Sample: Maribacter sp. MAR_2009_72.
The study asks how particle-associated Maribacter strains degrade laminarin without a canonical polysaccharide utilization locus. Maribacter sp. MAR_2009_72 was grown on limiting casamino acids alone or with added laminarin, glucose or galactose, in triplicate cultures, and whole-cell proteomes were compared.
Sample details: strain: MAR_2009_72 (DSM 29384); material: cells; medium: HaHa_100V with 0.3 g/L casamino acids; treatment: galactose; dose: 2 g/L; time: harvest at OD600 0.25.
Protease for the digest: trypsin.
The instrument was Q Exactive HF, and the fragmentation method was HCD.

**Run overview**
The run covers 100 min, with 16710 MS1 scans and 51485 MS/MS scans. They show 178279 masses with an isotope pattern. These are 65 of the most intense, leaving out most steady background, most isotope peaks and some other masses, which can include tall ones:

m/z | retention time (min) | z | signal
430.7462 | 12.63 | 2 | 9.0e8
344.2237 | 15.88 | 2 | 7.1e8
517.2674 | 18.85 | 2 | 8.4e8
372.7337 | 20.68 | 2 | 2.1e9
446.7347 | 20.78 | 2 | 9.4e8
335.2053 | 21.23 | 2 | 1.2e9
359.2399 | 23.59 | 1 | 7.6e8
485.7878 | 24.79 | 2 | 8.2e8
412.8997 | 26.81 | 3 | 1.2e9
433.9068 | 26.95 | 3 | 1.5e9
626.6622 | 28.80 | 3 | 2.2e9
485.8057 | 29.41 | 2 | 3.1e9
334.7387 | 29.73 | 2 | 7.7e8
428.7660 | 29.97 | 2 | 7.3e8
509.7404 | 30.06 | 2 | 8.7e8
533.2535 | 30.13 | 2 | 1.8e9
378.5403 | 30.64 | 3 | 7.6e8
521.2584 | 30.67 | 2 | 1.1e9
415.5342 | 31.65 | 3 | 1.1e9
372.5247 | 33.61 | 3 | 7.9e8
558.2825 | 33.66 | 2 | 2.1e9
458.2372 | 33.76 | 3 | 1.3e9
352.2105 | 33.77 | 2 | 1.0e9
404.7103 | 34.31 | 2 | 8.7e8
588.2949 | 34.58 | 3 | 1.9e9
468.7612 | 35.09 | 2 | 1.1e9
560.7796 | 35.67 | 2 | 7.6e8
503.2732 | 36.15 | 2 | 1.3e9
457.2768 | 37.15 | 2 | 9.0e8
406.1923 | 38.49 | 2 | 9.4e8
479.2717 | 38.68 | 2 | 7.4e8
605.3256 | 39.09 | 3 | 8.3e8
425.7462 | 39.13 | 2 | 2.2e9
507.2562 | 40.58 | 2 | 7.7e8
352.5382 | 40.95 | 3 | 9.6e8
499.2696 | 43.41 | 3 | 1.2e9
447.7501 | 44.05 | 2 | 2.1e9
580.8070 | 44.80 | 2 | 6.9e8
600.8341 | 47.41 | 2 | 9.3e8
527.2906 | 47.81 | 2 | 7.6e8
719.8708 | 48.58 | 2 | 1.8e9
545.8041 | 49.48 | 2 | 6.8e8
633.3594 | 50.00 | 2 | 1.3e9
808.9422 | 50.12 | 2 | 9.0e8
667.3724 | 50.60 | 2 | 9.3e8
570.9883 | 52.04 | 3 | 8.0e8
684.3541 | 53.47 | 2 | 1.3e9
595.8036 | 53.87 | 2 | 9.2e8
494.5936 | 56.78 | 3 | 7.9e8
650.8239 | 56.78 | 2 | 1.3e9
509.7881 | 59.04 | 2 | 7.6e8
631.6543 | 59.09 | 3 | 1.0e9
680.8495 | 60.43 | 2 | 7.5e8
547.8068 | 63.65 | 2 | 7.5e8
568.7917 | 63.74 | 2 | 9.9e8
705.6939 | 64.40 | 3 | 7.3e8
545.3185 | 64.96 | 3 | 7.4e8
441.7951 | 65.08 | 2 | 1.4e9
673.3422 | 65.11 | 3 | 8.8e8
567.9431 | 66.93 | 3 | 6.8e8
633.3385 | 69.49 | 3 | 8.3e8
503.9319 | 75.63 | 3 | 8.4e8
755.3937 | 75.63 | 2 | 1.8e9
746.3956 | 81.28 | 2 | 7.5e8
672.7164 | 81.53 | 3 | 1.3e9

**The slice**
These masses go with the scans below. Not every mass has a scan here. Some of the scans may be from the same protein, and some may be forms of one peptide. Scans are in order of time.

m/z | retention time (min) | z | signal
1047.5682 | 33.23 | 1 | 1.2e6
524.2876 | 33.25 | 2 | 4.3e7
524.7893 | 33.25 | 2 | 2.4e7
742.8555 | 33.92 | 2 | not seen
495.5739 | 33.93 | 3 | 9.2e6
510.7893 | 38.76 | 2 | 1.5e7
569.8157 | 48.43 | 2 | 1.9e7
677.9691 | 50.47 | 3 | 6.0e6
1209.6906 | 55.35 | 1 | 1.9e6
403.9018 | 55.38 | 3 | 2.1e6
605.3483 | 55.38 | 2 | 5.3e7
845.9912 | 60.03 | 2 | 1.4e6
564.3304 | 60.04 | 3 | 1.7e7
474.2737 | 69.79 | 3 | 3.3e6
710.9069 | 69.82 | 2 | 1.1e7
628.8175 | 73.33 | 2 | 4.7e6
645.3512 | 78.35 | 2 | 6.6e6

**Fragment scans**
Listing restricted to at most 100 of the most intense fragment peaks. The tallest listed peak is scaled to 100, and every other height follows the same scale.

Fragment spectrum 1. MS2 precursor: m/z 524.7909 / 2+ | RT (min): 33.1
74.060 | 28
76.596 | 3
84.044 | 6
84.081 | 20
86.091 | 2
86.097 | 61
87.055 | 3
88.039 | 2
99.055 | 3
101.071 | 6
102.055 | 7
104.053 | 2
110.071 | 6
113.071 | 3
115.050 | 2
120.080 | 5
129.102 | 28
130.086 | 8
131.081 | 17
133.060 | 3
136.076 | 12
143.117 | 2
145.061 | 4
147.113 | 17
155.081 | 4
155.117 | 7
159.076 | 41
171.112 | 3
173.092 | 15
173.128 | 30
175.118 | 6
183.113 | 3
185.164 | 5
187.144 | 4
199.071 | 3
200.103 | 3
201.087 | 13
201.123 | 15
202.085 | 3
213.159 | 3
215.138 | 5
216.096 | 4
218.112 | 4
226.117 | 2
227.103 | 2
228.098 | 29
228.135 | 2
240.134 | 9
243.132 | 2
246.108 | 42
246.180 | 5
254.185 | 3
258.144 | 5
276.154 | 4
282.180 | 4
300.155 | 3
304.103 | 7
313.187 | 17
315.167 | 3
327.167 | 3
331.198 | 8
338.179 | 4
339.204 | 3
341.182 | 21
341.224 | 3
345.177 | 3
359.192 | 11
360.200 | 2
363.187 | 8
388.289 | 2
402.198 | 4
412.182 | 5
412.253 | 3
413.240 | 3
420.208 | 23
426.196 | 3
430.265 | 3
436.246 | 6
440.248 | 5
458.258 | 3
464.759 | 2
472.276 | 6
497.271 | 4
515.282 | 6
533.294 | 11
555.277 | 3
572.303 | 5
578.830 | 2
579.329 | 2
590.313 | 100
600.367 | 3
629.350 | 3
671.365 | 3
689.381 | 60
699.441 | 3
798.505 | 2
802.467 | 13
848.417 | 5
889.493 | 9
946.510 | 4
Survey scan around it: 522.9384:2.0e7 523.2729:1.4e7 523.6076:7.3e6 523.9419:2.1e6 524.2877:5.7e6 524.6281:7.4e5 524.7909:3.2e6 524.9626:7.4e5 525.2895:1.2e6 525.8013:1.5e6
Peak annotations: 147.113: y1 +K; 276.154: y2 +E; 363.187: y3 +S; 420.208: y4 +G; 533.294: y5 +L; 590.313: y6 +G; 689.381: y7 +V; 802.467: y8 +L; 889.493: y9 +S; 159.076: b2 +TG; 246.108: b3 +S; 359.192: b4 +L; 458.258: b5 +V; 515.282: b6 +G; 129.102: y1-H2O; 130.086: y1-NH3; 258.144: y2-H2O; 345.177: y3-H2O; 402.198: y4-H2O; 572.303: y6-H2O; 671.365: y7-H2O; 436.246: y9-H2O 2+; 464.759: y10-H2O 2+; 228.098: b3-H2O; 341.182: b4-H2O; 440.248: b5-H2O; 497.271: b6-H2O; 74.060: a1; 131.081: a2; 218.112: a3; 331.198: a4; 430.265: a5; 143.117: internal GL-CO; 145.061: internal GS; 171.112: internal GL; 173.128: internal SL-CO; 183.113: internal SL-H2O; 185.164: internal LV-CO; 201.123: internal SL; 213.159: internal LV; 228.135: internal GLG; 315.167: internal GLGS; 84.044: E-H2O immonium; 84.081: K-NH3 immonium; 86.097: L/I immonium; 102.055: E immonium
Top hit: TGSLVGLGSEK at M+1 - very strong

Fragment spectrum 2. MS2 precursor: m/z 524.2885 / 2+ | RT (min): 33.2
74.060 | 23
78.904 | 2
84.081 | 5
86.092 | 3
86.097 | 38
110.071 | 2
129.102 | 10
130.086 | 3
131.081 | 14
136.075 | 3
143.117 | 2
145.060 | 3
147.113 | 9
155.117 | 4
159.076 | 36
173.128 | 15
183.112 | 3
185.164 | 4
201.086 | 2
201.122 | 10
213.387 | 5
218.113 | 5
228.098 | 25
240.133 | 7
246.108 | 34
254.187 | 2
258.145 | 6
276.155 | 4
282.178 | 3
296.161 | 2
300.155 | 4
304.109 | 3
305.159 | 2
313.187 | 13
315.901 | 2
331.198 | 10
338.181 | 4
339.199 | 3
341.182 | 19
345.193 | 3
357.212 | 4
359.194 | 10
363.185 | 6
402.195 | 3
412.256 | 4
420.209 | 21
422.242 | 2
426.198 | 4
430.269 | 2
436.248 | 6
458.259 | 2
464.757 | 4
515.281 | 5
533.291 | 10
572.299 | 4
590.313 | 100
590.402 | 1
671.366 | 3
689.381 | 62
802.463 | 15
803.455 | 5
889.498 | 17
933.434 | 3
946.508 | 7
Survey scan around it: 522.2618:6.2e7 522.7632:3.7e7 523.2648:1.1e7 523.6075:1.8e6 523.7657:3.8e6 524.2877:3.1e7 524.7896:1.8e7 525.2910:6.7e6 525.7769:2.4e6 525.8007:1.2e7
Peak annotations: 147.113: y1 +K; 276.155: y2 +E; 363.185: y3 +S; 420.209: y4 +G; 533.291: y5 +L; 590.313: y6 +G; 689.381: y7 +V; 345.193: y7 2+; 802.463: y8 +L; 889.498: y9 +S; 159.076: b2 +TG; 246.108: b3 +S; 359.194: b4 +L; 458.259: b5 +V; 515.281: b6 +G; 129.102: y1-H2O; 130.086: y1-NH3; 258.145: y2-H2O; 402.195: y4-H2O; 572.299: y6-H2O; 671.366: y7-H2O; 436.248: y9-H2O 2+; 464.757: y10-H2O 2+; 228.098: b3-H2O; 341.182: b4-H2O; 74.060: a1; 131.081: a2; 218.113: a3; 331.198: a4; 145.060: internal GS; 173.128: internal SL-CO; 183.112: internal SL-H2O; 201.122: internal SL; 357.212: internal GSLV; 84.081: K-NH3 immonium; 86.097: L/I immonium
Top hit: TGSLVGLGSEK - very strong

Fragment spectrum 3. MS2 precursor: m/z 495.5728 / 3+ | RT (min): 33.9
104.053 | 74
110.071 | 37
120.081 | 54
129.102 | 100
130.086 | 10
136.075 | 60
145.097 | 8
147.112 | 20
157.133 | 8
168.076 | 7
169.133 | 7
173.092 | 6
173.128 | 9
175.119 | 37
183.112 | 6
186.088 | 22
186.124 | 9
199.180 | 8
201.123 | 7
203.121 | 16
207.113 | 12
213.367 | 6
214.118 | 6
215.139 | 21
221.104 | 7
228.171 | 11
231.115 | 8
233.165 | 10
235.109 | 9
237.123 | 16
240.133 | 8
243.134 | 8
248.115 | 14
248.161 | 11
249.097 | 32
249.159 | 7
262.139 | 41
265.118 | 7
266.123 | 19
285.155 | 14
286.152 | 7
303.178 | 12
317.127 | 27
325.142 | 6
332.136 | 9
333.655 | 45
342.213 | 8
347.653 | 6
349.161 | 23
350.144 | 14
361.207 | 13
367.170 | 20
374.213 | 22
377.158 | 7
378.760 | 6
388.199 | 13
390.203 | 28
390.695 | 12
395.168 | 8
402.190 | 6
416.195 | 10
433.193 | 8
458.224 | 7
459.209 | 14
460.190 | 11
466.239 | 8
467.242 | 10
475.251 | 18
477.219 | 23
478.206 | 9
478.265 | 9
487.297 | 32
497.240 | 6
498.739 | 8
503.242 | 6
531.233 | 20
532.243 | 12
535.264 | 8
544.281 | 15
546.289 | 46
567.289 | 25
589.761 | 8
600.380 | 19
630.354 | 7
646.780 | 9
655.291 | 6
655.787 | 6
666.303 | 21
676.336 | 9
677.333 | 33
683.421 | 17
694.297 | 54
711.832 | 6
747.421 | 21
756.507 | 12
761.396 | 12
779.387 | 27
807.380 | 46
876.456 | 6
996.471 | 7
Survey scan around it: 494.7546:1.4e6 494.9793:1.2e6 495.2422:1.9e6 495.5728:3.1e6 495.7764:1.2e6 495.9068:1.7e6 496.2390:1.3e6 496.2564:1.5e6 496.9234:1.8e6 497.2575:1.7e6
Peak annotations: 262.139: y2 +KD; 361.207: y3 +V; 475.251: y4 +N; 546.289: y5 +A; 677.333: y6 +M; 402.190: b3 +MNR; 531.233: b4 +E; 266.123: b4 2+; 694.297: b5 +Y; 347.653: b5 2+; 807.380: b6 +L; 458.224: y4-NH3; 503.242: a4; 666.303: a5; 779.387: a6; 285.155: internal ANV; 317.127: internal MAN; 342.213: internal NVK; 416.195: internal MANV; 104.053: M immonium; 136.075: Y immonium
Top hit: MNREYLMANVKD at M+1 - very strong

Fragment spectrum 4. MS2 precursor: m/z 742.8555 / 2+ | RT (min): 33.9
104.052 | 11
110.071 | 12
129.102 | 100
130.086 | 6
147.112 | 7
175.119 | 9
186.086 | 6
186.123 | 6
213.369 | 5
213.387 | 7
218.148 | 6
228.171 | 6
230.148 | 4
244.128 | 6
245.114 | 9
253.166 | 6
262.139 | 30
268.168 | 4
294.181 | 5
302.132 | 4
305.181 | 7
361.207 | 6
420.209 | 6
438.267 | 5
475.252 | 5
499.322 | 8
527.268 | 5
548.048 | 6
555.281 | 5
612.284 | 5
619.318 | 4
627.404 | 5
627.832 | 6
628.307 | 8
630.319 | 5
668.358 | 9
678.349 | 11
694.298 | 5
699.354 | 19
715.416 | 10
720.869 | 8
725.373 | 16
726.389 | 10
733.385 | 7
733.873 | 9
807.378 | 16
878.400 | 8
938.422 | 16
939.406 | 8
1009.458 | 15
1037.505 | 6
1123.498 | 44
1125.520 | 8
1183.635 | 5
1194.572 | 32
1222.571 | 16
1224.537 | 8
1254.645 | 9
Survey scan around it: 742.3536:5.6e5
Peak annotations: 262.139: y2 +KD; 361.207: y3 +V; 475.252: y4 +N; 694.298: b5; 807.378: b6 +L; 938.422: b7 +M; 1009.458: b8 +A; 1123.498: b9 +N; 1222.571: b10 +V; 244.128: y2-H2O; 245.114: y2-NH3; 1194.572: a10; 104.052: M immonium
Top hit: MNREYLMANVKD at M+1 - very strong

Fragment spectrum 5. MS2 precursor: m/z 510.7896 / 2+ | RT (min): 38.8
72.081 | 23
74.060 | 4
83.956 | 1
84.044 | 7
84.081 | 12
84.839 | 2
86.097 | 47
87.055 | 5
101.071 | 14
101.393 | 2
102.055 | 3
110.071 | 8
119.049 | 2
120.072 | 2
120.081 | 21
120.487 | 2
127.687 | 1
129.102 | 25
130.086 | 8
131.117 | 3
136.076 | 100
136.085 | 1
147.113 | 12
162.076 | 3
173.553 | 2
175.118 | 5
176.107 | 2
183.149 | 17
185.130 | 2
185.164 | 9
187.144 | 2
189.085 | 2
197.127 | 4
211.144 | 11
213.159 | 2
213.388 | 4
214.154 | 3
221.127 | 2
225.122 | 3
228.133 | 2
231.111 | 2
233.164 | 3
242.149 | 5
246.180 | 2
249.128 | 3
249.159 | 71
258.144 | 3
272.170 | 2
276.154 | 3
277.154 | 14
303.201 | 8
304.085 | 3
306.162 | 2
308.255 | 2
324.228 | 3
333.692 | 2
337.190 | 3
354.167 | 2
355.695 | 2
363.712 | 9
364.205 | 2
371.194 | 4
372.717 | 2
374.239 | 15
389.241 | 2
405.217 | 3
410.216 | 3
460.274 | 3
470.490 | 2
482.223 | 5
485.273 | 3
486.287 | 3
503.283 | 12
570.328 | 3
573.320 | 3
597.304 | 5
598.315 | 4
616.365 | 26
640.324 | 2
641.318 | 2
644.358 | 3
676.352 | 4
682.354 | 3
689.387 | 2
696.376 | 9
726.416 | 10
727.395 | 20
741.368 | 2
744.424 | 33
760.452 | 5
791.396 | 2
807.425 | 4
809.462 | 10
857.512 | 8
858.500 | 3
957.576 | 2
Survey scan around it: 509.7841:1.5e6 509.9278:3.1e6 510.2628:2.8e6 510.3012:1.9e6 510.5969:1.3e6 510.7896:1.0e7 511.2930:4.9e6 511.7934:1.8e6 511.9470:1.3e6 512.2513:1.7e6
Peak annotations: 147.113: y1 +K; 246.180: y2 +V; 303.201: y3 +G; 374.239: y4 +A; 503.283: y5 +E; 616.365: y6 +L; 744.424: y7 +Q; 372.717: y7 2+; 857.512: y8 +L; 277.154: b2 +YL; 405.217: b3 +Q; 129.102: y1-H2O; 130.086: y1-NH3; 485.273: y5-H2O; 726.416: y7-H2O; 727.395: y7-NH3; 363.712: y7-H2O 2+; 364.205: y7-NH3 2+; 249.159: a2; 214.154: internal LQ-CO; 228.133: internal AGV; 242.149: internal LQ; 371.194: internal QLE; 72.081: V immonium; 84.044: E-H2O immonium; 84.081: K-NH3 immonium; 86.097: L/I immonium; 101.071: Q immonium; 102.055: E immonium; 136.076: Y immonium
Top hit: YLQLEAGVK - very strong
Protein: Outer membrane protein beta-barrel domain-containing protein (SAMN05192545_1526, A0ABY0UDV7, Maribacter dokdonensis)

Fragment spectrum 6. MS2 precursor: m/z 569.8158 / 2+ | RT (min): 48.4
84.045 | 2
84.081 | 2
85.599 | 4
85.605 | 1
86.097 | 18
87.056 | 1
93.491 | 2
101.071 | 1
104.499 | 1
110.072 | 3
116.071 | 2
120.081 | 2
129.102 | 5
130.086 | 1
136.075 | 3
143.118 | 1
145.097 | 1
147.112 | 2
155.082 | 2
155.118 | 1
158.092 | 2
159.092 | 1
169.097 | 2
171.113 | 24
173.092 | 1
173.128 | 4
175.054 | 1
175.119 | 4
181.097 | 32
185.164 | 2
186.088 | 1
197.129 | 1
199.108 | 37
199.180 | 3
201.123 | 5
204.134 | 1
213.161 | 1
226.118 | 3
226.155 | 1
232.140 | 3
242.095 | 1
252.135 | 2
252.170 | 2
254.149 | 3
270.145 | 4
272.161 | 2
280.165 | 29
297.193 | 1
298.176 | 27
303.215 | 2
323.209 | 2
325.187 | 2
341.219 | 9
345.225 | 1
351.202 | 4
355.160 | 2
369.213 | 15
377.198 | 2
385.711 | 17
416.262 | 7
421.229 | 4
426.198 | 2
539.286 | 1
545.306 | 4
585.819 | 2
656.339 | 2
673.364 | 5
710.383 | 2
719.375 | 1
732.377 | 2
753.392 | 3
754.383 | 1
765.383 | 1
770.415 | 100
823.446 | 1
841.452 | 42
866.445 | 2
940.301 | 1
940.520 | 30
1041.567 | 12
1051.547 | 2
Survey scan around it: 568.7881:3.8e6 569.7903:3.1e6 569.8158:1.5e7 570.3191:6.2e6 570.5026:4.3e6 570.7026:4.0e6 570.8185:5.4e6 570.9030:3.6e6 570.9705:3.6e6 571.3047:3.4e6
Peak annotations: 175.119: y1 +R; 232.140: y2 +G; 345.225: y3 +L; 416.262: y4 +A; 545.306: y5 +E; 673.364: y6 +Q; 770.415: y7 +P; 385.711: y7 2+; 841.452: y8 +A; 421.229: y8 2+; 940.520: y9 +V; 1041.567: y10 +T; 199.108: b2 +PT; 298.176: b3 +V; 369.213: b4 +A; 158.092: y1-NH3; 656.339: y6-NH3; 753.392: y7-NH3; 377.198: y7-NH3 2+; 823.446: y8-H2O; 181.097: b2-H2O; 280.165: b3-H2O; 351.202: b4-H2O; 171.113: a2; 341.219: a4; 169.097: internal AP; 173.128: internal TV-CO; 201.123: internal TV; 226.118: internal PQ; 254.149: internal TVA-H2O; 272.161: internal TVA; 355.160: internal PQE; 426.198: internal APQE; 539.286: internal PQEAL; 84.045: E-H2O immonium; 86.097: L/I immonium; 101.071: Q immonium
Top hit: PTVAPQEALGR - very strong

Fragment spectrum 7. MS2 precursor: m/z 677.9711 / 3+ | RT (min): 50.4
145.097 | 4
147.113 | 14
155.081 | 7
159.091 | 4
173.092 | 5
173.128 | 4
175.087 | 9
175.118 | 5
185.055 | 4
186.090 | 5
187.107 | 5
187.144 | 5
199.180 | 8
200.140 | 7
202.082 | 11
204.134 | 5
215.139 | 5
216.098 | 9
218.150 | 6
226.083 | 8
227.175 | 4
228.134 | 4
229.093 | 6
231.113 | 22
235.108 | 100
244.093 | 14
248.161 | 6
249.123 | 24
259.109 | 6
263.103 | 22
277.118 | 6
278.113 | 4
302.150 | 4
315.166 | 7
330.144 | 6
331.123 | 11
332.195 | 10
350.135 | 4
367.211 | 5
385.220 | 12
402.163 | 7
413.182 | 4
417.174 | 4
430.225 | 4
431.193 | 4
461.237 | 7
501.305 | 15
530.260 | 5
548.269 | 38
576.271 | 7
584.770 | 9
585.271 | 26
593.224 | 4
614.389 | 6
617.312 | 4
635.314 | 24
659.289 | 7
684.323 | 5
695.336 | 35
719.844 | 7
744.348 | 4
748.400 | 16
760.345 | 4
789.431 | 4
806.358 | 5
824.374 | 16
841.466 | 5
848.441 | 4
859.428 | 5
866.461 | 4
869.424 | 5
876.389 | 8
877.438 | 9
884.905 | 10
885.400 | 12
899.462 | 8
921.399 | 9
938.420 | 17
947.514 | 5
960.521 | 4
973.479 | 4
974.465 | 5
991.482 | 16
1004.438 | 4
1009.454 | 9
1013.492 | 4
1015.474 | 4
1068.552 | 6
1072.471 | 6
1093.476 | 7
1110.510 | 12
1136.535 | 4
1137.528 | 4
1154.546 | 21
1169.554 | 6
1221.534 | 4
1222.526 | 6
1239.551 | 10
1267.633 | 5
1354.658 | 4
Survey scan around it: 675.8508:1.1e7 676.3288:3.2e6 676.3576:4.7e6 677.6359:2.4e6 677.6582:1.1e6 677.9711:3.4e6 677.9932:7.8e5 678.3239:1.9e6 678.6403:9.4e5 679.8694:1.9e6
Peak annotations: 147.113: y1 +K; 218.150: y2 +A; 332.195: y3 +N; 461.237: y4 +E; 548.269: y5 +S; 695.336: y6 +F; 824.374: y7 +E; 938.420: y8 +N; 1009.454: y9 +A; 1110.510: y10 +T; 1239.551: y11 +E; 684.323: y12 2+ +K; 719.844: y13 2+ +A; 884.905: y16 2+ +SNE; 263.103: b2 +DF; 350.135: b3 +S; 593.224: b5 +NE; 921.399: b8 +AKE; 1093.476: b10 +TA; 200.140: y2-H2O; 315.166: y3-NH3; 530.260: y5-H2O; 806.358: y7-H2O; 1221.534: y11-H2O; 1222.526: y11-NH3; 876.389: y16-NH3 2+; 1004.438: b9-H2O; 235.108: a2; 145.097: internal TA-CO; 155.081: internal TA-H2O; 173.092: internal TA; 202.082: internal SN; 216.098: internal NE-CO; 226.083: internal NE-H2O; 244.093: internal NE; 249.123: internal EF-CO; 259.109: internal EF-H2O; 277.118: internal EF; 331.123: internal SNE; 402.163: internal SNEA; 885.400: y16 2+ iso1
Top hit: DFSNEAKETANEFSENAK at M+1 - very strong

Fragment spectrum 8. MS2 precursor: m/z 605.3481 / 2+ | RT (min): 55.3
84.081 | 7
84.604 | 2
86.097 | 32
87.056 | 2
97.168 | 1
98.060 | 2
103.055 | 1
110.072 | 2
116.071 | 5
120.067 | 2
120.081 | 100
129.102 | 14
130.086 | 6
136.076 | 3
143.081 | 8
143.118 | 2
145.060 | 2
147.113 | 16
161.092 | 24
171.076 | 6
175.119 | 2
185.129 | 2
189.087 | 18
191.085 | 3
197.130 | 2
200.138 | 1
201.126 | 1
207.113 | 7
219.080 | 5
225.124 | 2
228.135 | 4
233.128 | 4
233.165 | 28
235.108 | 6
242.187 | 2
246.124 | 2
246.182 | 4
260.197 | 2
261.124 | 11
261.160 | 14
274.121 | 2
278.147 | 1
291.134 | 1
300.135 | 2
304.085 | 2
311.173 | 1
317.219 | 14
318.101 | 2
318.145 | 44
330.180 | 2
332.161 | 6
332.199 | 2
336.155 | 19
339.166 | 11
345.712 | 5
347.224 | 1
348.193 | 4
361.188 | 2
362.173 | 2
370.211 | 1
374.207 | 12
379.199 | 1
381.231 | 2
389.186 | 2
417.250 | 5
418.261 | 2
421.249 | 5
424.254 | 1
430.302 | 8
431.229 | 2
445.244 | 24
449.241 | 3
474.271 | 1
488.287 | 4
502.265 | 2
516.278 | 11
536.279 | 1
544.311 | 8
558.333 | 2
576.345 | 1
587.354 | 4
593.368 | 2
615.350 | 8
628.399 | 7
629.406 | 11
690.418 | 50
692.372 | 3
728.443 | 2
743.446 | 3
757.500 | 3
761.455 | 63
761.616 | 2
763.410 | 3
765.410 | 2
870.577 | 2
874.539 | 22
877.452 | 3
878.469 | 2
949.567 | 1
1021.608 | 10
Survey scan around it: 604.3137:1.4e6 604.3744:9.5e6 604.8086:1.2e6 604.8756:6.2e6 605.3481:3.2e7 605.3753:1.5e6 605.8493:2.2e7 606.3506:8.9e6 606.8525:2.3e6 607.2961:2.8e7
Peak annotations: 147.113: y1 +K; 246.182: y2 +V; 317.219: y3 +A; 430.302: y4 +I; 593.368: y5 +Y; 690.418: y6 +P; 345.712: y6 2+; 761.455: y7 +A; 381.231: y7 2+; 874.539: y8 +I; 1021.608: y9 +F; 189.087: b2 +TS; 336.155: b3 +F; 449.241: b4 +I; 129.102: y1-H2O; 130.086: y1-NH3; 171.076: b2-H2O; 318.145: b3-H2O; 431.229: b4-H2O; 502.265: b5-H2O; 161.092: a2; 185.129: internal IA; 207.113: internal SF-CO; 233.128: internal PY-CO; 233.165: internal FI-CO; 235.108: internal SF; 261.124: internal PY; 261.160: internal FI; 330.180: internal SFI-H2O; 332.161: internal APY; 332.199: internal FIA; 348.193: internal SFI; 374.207: internal PYI; 445.244: internal IAPY; 544.311: internal PYIAV; 84.081: K-NH3 immonium; 86.097: L/I immonium; 120.081: F immonium; 136.076: Y immonium
Top hit: TSFIAPYIAVK - very strong
Another precursor seems to contribute: SMINAGVDVFR (2+), giving 175.119: y1; 219.080: b2; 536.279: y4; 692.372: y6; 763.410: y7; 877.452: y8

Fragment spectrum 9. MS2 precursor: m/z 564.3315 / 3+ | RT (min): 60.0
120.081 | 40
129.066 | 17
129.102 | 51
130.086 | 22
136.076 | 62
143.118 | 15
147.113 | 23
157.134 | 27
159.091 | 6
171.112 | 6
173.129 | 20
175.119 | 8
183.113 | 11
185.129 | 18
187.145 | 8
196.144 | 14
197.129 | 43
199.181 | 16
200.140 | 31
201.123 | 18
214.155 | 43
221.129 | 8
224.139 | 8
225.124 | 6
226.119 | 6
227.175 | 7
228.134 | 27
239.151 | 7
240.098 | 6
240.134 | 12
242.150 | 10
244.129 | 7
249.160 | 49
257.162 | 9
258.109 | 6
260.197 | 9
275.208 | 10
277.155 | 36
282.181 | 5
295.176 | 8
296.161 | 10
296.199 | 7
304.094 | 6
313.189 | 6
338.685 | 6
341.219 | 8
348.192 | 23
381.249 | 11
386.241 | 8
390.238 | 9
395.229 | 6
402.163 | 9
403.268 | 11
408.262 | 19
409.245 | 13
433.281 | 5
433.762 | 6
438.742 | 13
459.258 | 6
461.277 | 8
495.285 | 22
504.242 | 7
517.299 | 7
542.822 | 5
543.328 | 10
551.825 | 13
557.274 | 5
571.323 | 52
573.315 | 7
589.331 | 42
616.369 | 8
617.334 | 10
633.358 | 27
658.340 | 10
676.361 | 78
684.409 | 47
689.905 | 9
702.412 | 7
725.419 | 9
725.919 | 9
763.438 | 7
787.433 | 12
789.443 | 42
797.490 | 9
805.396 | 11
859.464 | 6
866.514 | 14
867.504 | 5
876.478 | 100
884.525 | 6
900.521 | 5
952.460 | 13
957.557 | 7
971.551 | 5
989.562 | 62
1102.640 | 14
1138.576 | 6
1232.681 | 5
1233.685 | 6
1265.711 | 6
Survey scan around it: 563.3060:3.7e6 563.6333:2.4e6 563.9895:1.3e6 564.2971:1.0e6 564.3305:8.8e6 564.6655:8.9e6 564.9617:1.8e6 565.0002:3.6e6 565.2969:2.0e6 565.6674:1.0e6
Peak annotations: 147.113: y1 +K; 275.208: y2 +K; 403.268: y3 +Q; 676.361: y6 +SGE; 338.685: y6 2+; 789.443: y7 +L; 395.229: y7 2+; 876.478: y8 +S; 438.742: y8 2+; 989.562: y9 +L; 495.285: y9 2+; 551.825: y10 2+ +I; 1265.711: y11 +Y; 633.358: y11 2+; 689.905: y12 2+ +L; 725.419: y13 2+ +A; 242.150: b2 +QI; 313.189: b3 +A; 589.331: b5 +LY; 702.412: b6 +I; 1102.640: b10; 129.102: y1-H2O; 130.086: y1-NH3; 386.241: y3-NH3; 971.551: y9-H2O; 542.822: y10-H2O 2+; 224.139: b2-H2O; 225.124: b2-NH3; 295.176: b3-H2O; 296.161: b3-NH3; 408.262: b4-H2O; 409.245: b4-NH3; 571.323: b5-H2O; 684.409: b6-H2O; 797.490: b7-H2O; 884.525: b8-H2O; 214.155: a2; 157.134: internal IA-CO; 173.129: internal LS-CO; 183.113: internal LS-H2O; 185.129: internal IA; 199.181: internal IL-CO; 201.123: internal LS; 227.175: internal IL; 240.098: internal EQ-H2O; 249.160: internal LY-CO; 257.162: internal QK; 258.109: internal EQ; 277.155: internal LY; 348.192: internal ALY; 390.238: internal LYI; 402.163: internal SGEQ; 461.277: internal IALY; 136.076: Y immonium; 725.919: y13 2+ iso1
Top hit: QIALYILSLSGEQKK - very strong

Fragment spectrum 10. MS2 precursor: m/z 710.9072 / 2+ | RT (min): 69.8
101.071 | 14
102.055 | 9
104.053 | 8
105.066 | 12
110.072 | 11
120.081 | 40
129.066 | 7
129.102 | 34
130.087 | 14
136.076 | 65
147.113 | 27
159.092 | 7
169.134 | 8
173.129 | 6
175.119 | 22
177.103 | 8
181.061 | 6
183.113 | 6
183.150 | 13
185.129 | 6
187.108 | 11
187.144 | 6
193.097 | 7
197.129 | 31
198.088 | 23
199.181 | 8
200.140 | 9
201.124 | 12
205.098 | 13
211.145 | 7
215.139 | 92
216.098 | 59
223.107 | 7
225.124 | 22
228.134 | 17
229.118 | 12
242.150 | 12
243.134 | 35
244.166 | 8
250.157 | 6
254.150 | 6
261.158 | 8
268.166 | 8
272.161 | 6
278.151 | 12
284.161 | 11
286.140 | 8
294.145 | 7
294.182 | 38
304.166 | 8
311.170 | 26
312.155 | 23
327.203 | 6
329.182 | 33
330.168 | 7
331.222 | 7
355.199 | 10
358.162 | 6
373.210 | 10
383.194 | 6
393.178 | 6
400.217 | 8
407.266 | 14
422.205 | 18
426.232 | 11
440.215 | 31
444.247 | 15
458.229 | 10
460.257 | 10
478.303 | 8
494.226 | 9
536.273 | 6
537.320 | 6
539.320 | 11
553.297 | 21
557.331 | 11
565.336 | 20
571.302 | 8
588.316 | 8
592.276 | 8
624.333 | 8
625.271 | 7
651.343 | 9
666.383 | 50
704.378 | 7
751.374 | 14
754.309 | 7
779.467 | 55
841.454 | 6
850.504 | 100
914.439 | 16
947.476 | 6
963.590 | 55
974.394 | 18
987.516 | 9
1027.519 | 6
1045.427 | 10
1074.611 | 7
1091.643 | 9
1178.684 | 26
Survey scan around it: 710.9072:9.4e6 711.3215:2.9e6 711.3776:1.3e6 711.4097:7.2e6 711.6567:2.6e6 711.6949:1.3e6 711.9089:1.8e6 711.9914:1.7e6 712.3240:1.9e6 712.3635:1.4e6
Peak annotations: 147.113: y1 +K; 294.182: y2 +F; 407.266: y3 +I; 478.303: y4 +A; 565.336: y5 +S; 666.383: y6 +T; 779.467: y7 +L; 850.504: y8 +A; 963.590: y9 +L; 1091.643: y10 +Q; 1178.684: y11 +S; 243.134: b2 +EL; 330.168: b3 +S; 458.229: b4 +Q; 129.102: y1-H2O; 130.087: y1-NH3; 1074.611: y10-NH3; 537.320: y10-H2O 2+; 225.124: b2-H2O; 312.155: b3-H2O; 440.215: b4-H2O; 553.297: b5-H2O; 624.333: b6-H2O; 102.055: a1; 215.139: a2; 173.129: internal LS-CO; 183.113: internal LS-H2O; 185.129: internal LA; 198.088: internal SQ-H2O; 201.124: internal LS; 216.098: internal SQ; 242.150: internal QL; 254.150: internal SAI-H2O; 272.161: internal SAI; 311.170: internal LSQ-H2O; 329.182: internal LSQ; 373.210: internal ALTS; 400.217: internal SQLA; 101.071: Q immonium; 120.081: F immonium
Top hit: ELSQLALTSAIFK - very strong

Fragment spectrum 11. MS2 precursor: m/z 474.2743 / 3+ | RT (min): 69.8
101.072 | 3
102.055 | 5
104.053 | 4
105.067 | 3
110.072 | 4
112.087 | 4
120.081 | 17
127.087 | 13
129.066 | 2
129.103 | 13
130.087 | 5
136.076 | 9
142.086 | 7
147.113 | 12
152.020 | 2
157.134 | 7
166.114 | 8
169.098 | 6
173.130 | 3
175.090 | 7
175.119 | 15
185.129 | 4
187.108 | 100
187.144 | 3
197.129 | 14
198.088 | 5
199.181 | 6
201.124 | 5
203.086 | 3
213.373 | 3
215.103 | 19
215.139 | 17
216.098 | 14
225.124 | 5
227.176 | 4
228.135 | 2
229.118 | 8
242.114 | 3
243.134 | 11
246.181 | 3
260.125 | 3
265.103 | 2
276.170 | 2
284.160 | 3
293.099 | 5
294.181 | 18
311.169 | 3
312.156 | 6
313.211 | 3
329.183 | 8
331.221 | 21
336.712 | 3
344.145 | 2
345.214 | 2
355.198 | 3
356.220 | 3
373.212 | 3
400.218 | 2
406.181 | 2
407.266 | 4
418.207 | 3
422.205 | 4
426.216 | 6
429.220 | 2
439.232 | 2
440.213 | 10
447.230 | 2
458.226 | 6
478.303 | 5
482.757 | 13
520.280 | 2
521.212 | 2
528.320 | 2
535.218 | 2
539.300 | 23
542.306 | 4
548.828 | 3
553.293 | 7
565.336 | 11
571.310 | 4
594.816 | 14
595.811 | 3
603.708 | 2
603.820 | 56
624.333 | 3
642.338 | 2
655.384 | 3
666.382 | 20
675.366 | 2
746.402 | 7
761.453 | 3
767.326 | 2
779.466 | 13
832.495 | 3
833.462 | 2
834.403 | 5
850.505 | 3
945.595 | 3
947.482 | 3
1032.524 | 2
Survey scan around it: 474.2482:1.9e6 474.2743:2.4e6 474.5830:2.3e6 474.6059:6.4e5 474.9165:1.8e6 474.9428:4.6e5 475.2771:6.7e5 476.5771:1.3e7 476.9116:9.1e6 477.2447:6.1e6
The same neutral mass as scan 10, in a different charge state and at about the same time. Recurring here: that scan's y1, y2, y3, y4, y5, y6, y7 and y8.
Peak annotations: 147.113: y1 +K; 294.181: y2 +F; 407.266: y3 +I; 478.303: y4 +A; 565.336: y5 +S; 666.382: y6 +T; 779.466: y7 +L; 850.505: y8 +A; 243.134: b2 +EL; 458.226: b4 +SQ; 571.310: b5 +L; 129.103: y1-H2O; 130.087: y1-NH3; 276.170: y2-H2O; 761.453: y7-H2O; 832.495: y8-H2O; 225.124: b2-H2O; 312.156: b3-H2O; 440.213: b4-H2O; 624.333: b6-H2O; 102.055: a1; 215.139: a2; 242.114: internal TSA-H2O; 260.125: internal TSA; 311.169: internal LSQ-H2O; 329.183: internal LSQ; 373.212: internal ALTS; 400.218: internal SQLA; 101.072: Q immonium; 120.081: F immonium
Top hit: ELSQLALTSAIFK - very strong

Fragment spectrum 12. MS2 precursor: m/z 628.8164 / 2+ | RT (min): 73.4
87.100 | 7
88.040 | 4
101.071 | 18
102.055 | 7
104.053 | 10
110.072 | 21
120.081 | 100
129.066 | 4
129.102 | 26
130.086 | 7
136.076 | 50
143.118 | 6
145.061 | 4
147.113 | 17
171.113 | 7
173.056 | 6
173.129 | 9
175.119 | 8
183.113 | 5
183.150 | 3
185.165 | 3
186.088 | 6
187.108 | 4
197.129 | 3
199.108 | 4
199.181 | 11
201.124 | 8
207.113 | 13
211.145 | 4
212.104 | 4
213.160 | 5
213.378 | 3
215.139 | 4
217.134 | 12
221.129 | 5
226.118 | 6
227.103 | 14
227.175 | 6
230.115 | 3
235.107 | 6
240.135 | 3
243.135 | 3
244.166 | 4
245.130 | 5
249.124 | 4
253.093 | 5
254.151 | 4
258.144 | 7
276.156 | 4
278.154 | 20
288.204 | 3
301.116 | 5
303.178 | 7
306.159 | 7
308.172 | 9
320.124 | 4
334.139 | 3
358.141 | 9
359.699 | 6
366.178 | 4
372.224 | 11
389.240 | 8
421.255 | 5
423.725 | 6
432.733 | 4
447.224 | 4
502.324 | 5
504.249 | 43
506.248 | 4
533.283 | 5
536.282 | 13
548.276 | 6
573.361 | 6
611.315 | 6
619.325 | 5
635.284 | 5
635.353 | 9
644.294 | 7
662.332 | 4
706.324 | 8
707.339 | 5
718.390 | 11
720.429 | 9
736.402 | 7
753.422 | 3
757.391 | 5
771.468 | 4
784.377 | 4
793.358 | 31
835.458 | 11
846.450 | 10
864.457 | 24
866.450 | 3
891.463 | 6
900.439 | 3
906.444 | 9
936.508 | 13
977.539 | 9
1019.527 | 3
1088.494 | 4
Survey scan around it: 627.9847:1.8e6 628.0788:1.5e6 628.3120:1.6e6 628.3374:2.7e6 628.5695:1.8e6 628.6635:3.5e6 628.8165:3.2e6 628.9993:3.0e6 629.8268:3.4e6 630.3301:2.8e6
Peak annotations: 147.113: y1 +K; 276.156: y2 +E; 389.240: y3 +L; 502.324: y4 +L; 573.361: y5 +A; 720.429: y6 +F; 835.458: y7 +D; 936.508: y8 +T; 173.056: b2 +DG; 320.124: b3 +F; 129.102: y1-H2O; 130.086: y1-NH3; 258.144: y2-H2O; 533.283: y9-H2O 2+; 88.040: a1; 145.061: a2; 334.139: internal DFA; 447.224: internal DFAL; 102.055: E immonium; 120.081: F immonium
Top hit: DGFTDFALLEK at M+1 - very strong

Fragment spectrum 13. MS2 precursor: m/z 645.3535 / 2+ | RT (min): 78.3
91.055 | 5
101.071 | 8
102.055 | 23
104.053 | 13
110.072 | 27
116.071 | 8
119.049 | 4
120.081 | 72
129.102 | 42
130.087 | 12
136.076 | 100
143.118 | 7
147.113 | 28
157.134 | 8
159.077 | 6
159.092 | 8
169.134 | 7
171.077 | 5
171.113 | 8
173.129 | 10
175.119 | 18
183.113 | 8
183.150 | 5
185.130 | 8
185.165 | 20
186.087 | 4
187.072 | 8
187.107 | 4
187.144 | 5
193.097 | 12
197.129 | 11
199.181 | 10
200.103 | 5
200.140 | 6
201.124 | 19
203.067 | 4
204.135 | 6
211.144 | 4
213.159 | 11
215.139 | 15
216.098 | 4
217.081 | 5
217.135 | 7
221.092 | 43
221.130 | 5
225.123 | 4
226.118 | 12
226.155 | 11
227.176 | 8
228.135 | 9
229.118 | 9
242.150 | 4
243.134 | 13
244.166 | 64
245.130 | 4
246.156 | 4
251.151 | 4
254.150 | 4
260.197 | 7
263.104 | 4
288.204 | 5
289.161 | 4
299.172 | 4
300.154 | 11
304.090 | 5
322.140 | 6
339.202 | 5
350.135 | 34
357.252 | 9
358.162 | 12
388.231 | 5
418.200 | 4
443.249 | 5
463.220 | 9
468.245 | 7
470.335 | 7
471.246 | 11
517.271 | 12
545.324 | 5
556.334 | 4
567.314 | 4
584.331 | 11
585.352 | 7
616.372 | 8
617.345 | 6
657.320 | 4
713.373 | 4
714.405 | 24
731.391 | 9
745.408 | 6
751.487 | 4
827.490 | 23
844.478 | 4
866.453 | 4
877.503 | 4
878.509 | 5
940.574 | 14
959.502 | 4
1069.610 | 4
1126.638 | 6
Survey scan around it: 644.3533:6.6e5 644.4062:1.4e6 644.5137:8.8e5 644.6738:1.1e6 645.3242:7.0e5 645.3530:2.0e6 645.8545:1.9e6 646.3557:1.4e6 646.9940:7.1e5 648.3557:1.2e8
Peak annotations: 147.113: y1 +K; 244.166: y2 +P; 357.252: y3 +L; 470.335: y4 +L; 714.405: y6 +ED; 827.490: y7 +L; 940.574: y8 +L; 1069.610: y9 +E; 1126.638: y10 +G; 221.092: b2 +YG; 350.135: b3 +E; 463.220: b4 +L; 129.102: y1-H2O; 130.087: y1-NH3; 226.155: y2-H2O; 193.097: a2; 322.140: a3; 300.154: internal GEL; 358.162: internal LED; 471.246: internal LLED; 102.055: E immonium; 136.076: Y immonium
Top hit: YGELLEDLLPK - very strong

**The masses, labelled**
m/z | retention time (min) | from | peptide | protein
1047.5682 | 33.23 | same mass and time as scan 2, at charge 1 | TGSLVGLGSEK | -
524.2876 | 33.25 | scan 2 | TGSLVGLGSEK | -
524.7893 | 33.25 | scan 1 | TGSLVGLGSEK at M+1 | -
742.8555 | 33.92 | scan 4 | MNREYLMANVKD at M+1 | -
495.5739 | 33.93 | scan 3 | MNREYLMANVKD at M+1 | -
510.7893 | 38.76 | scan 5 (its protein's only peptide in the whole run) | YLQLEAGVK | Outer membrane protein beta-barrel domain-containing protein (A0ABY0UDV7) (rests on one peptide)
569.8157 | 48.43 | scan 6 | PTVAPQEALGR | -
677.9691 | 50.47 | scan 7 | DFSNEAKETANEFSENAK at M+1 | -
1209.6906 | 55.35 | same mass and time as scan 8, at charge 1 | TSFIAPYIAVK | -
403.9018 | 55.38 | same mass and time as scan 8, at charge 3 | TSFIAPYIAVK | -
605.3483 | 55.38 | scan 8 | TSFIAPYIAVK | -
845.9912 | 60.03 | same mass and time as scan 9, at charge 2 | QIALYILSLSGEQKK | -
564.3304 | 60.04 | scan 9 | QIALYILSLSGEQKK | -
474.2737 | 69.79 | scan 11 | ELSQLALTSAIFK | -
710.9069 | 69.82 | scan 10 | ELSQLALTSAIFK | -
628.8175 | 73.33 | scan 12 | DGFTDFALLEK at M+1 | -
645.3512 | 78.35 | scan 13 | YGELLEDLLPK | -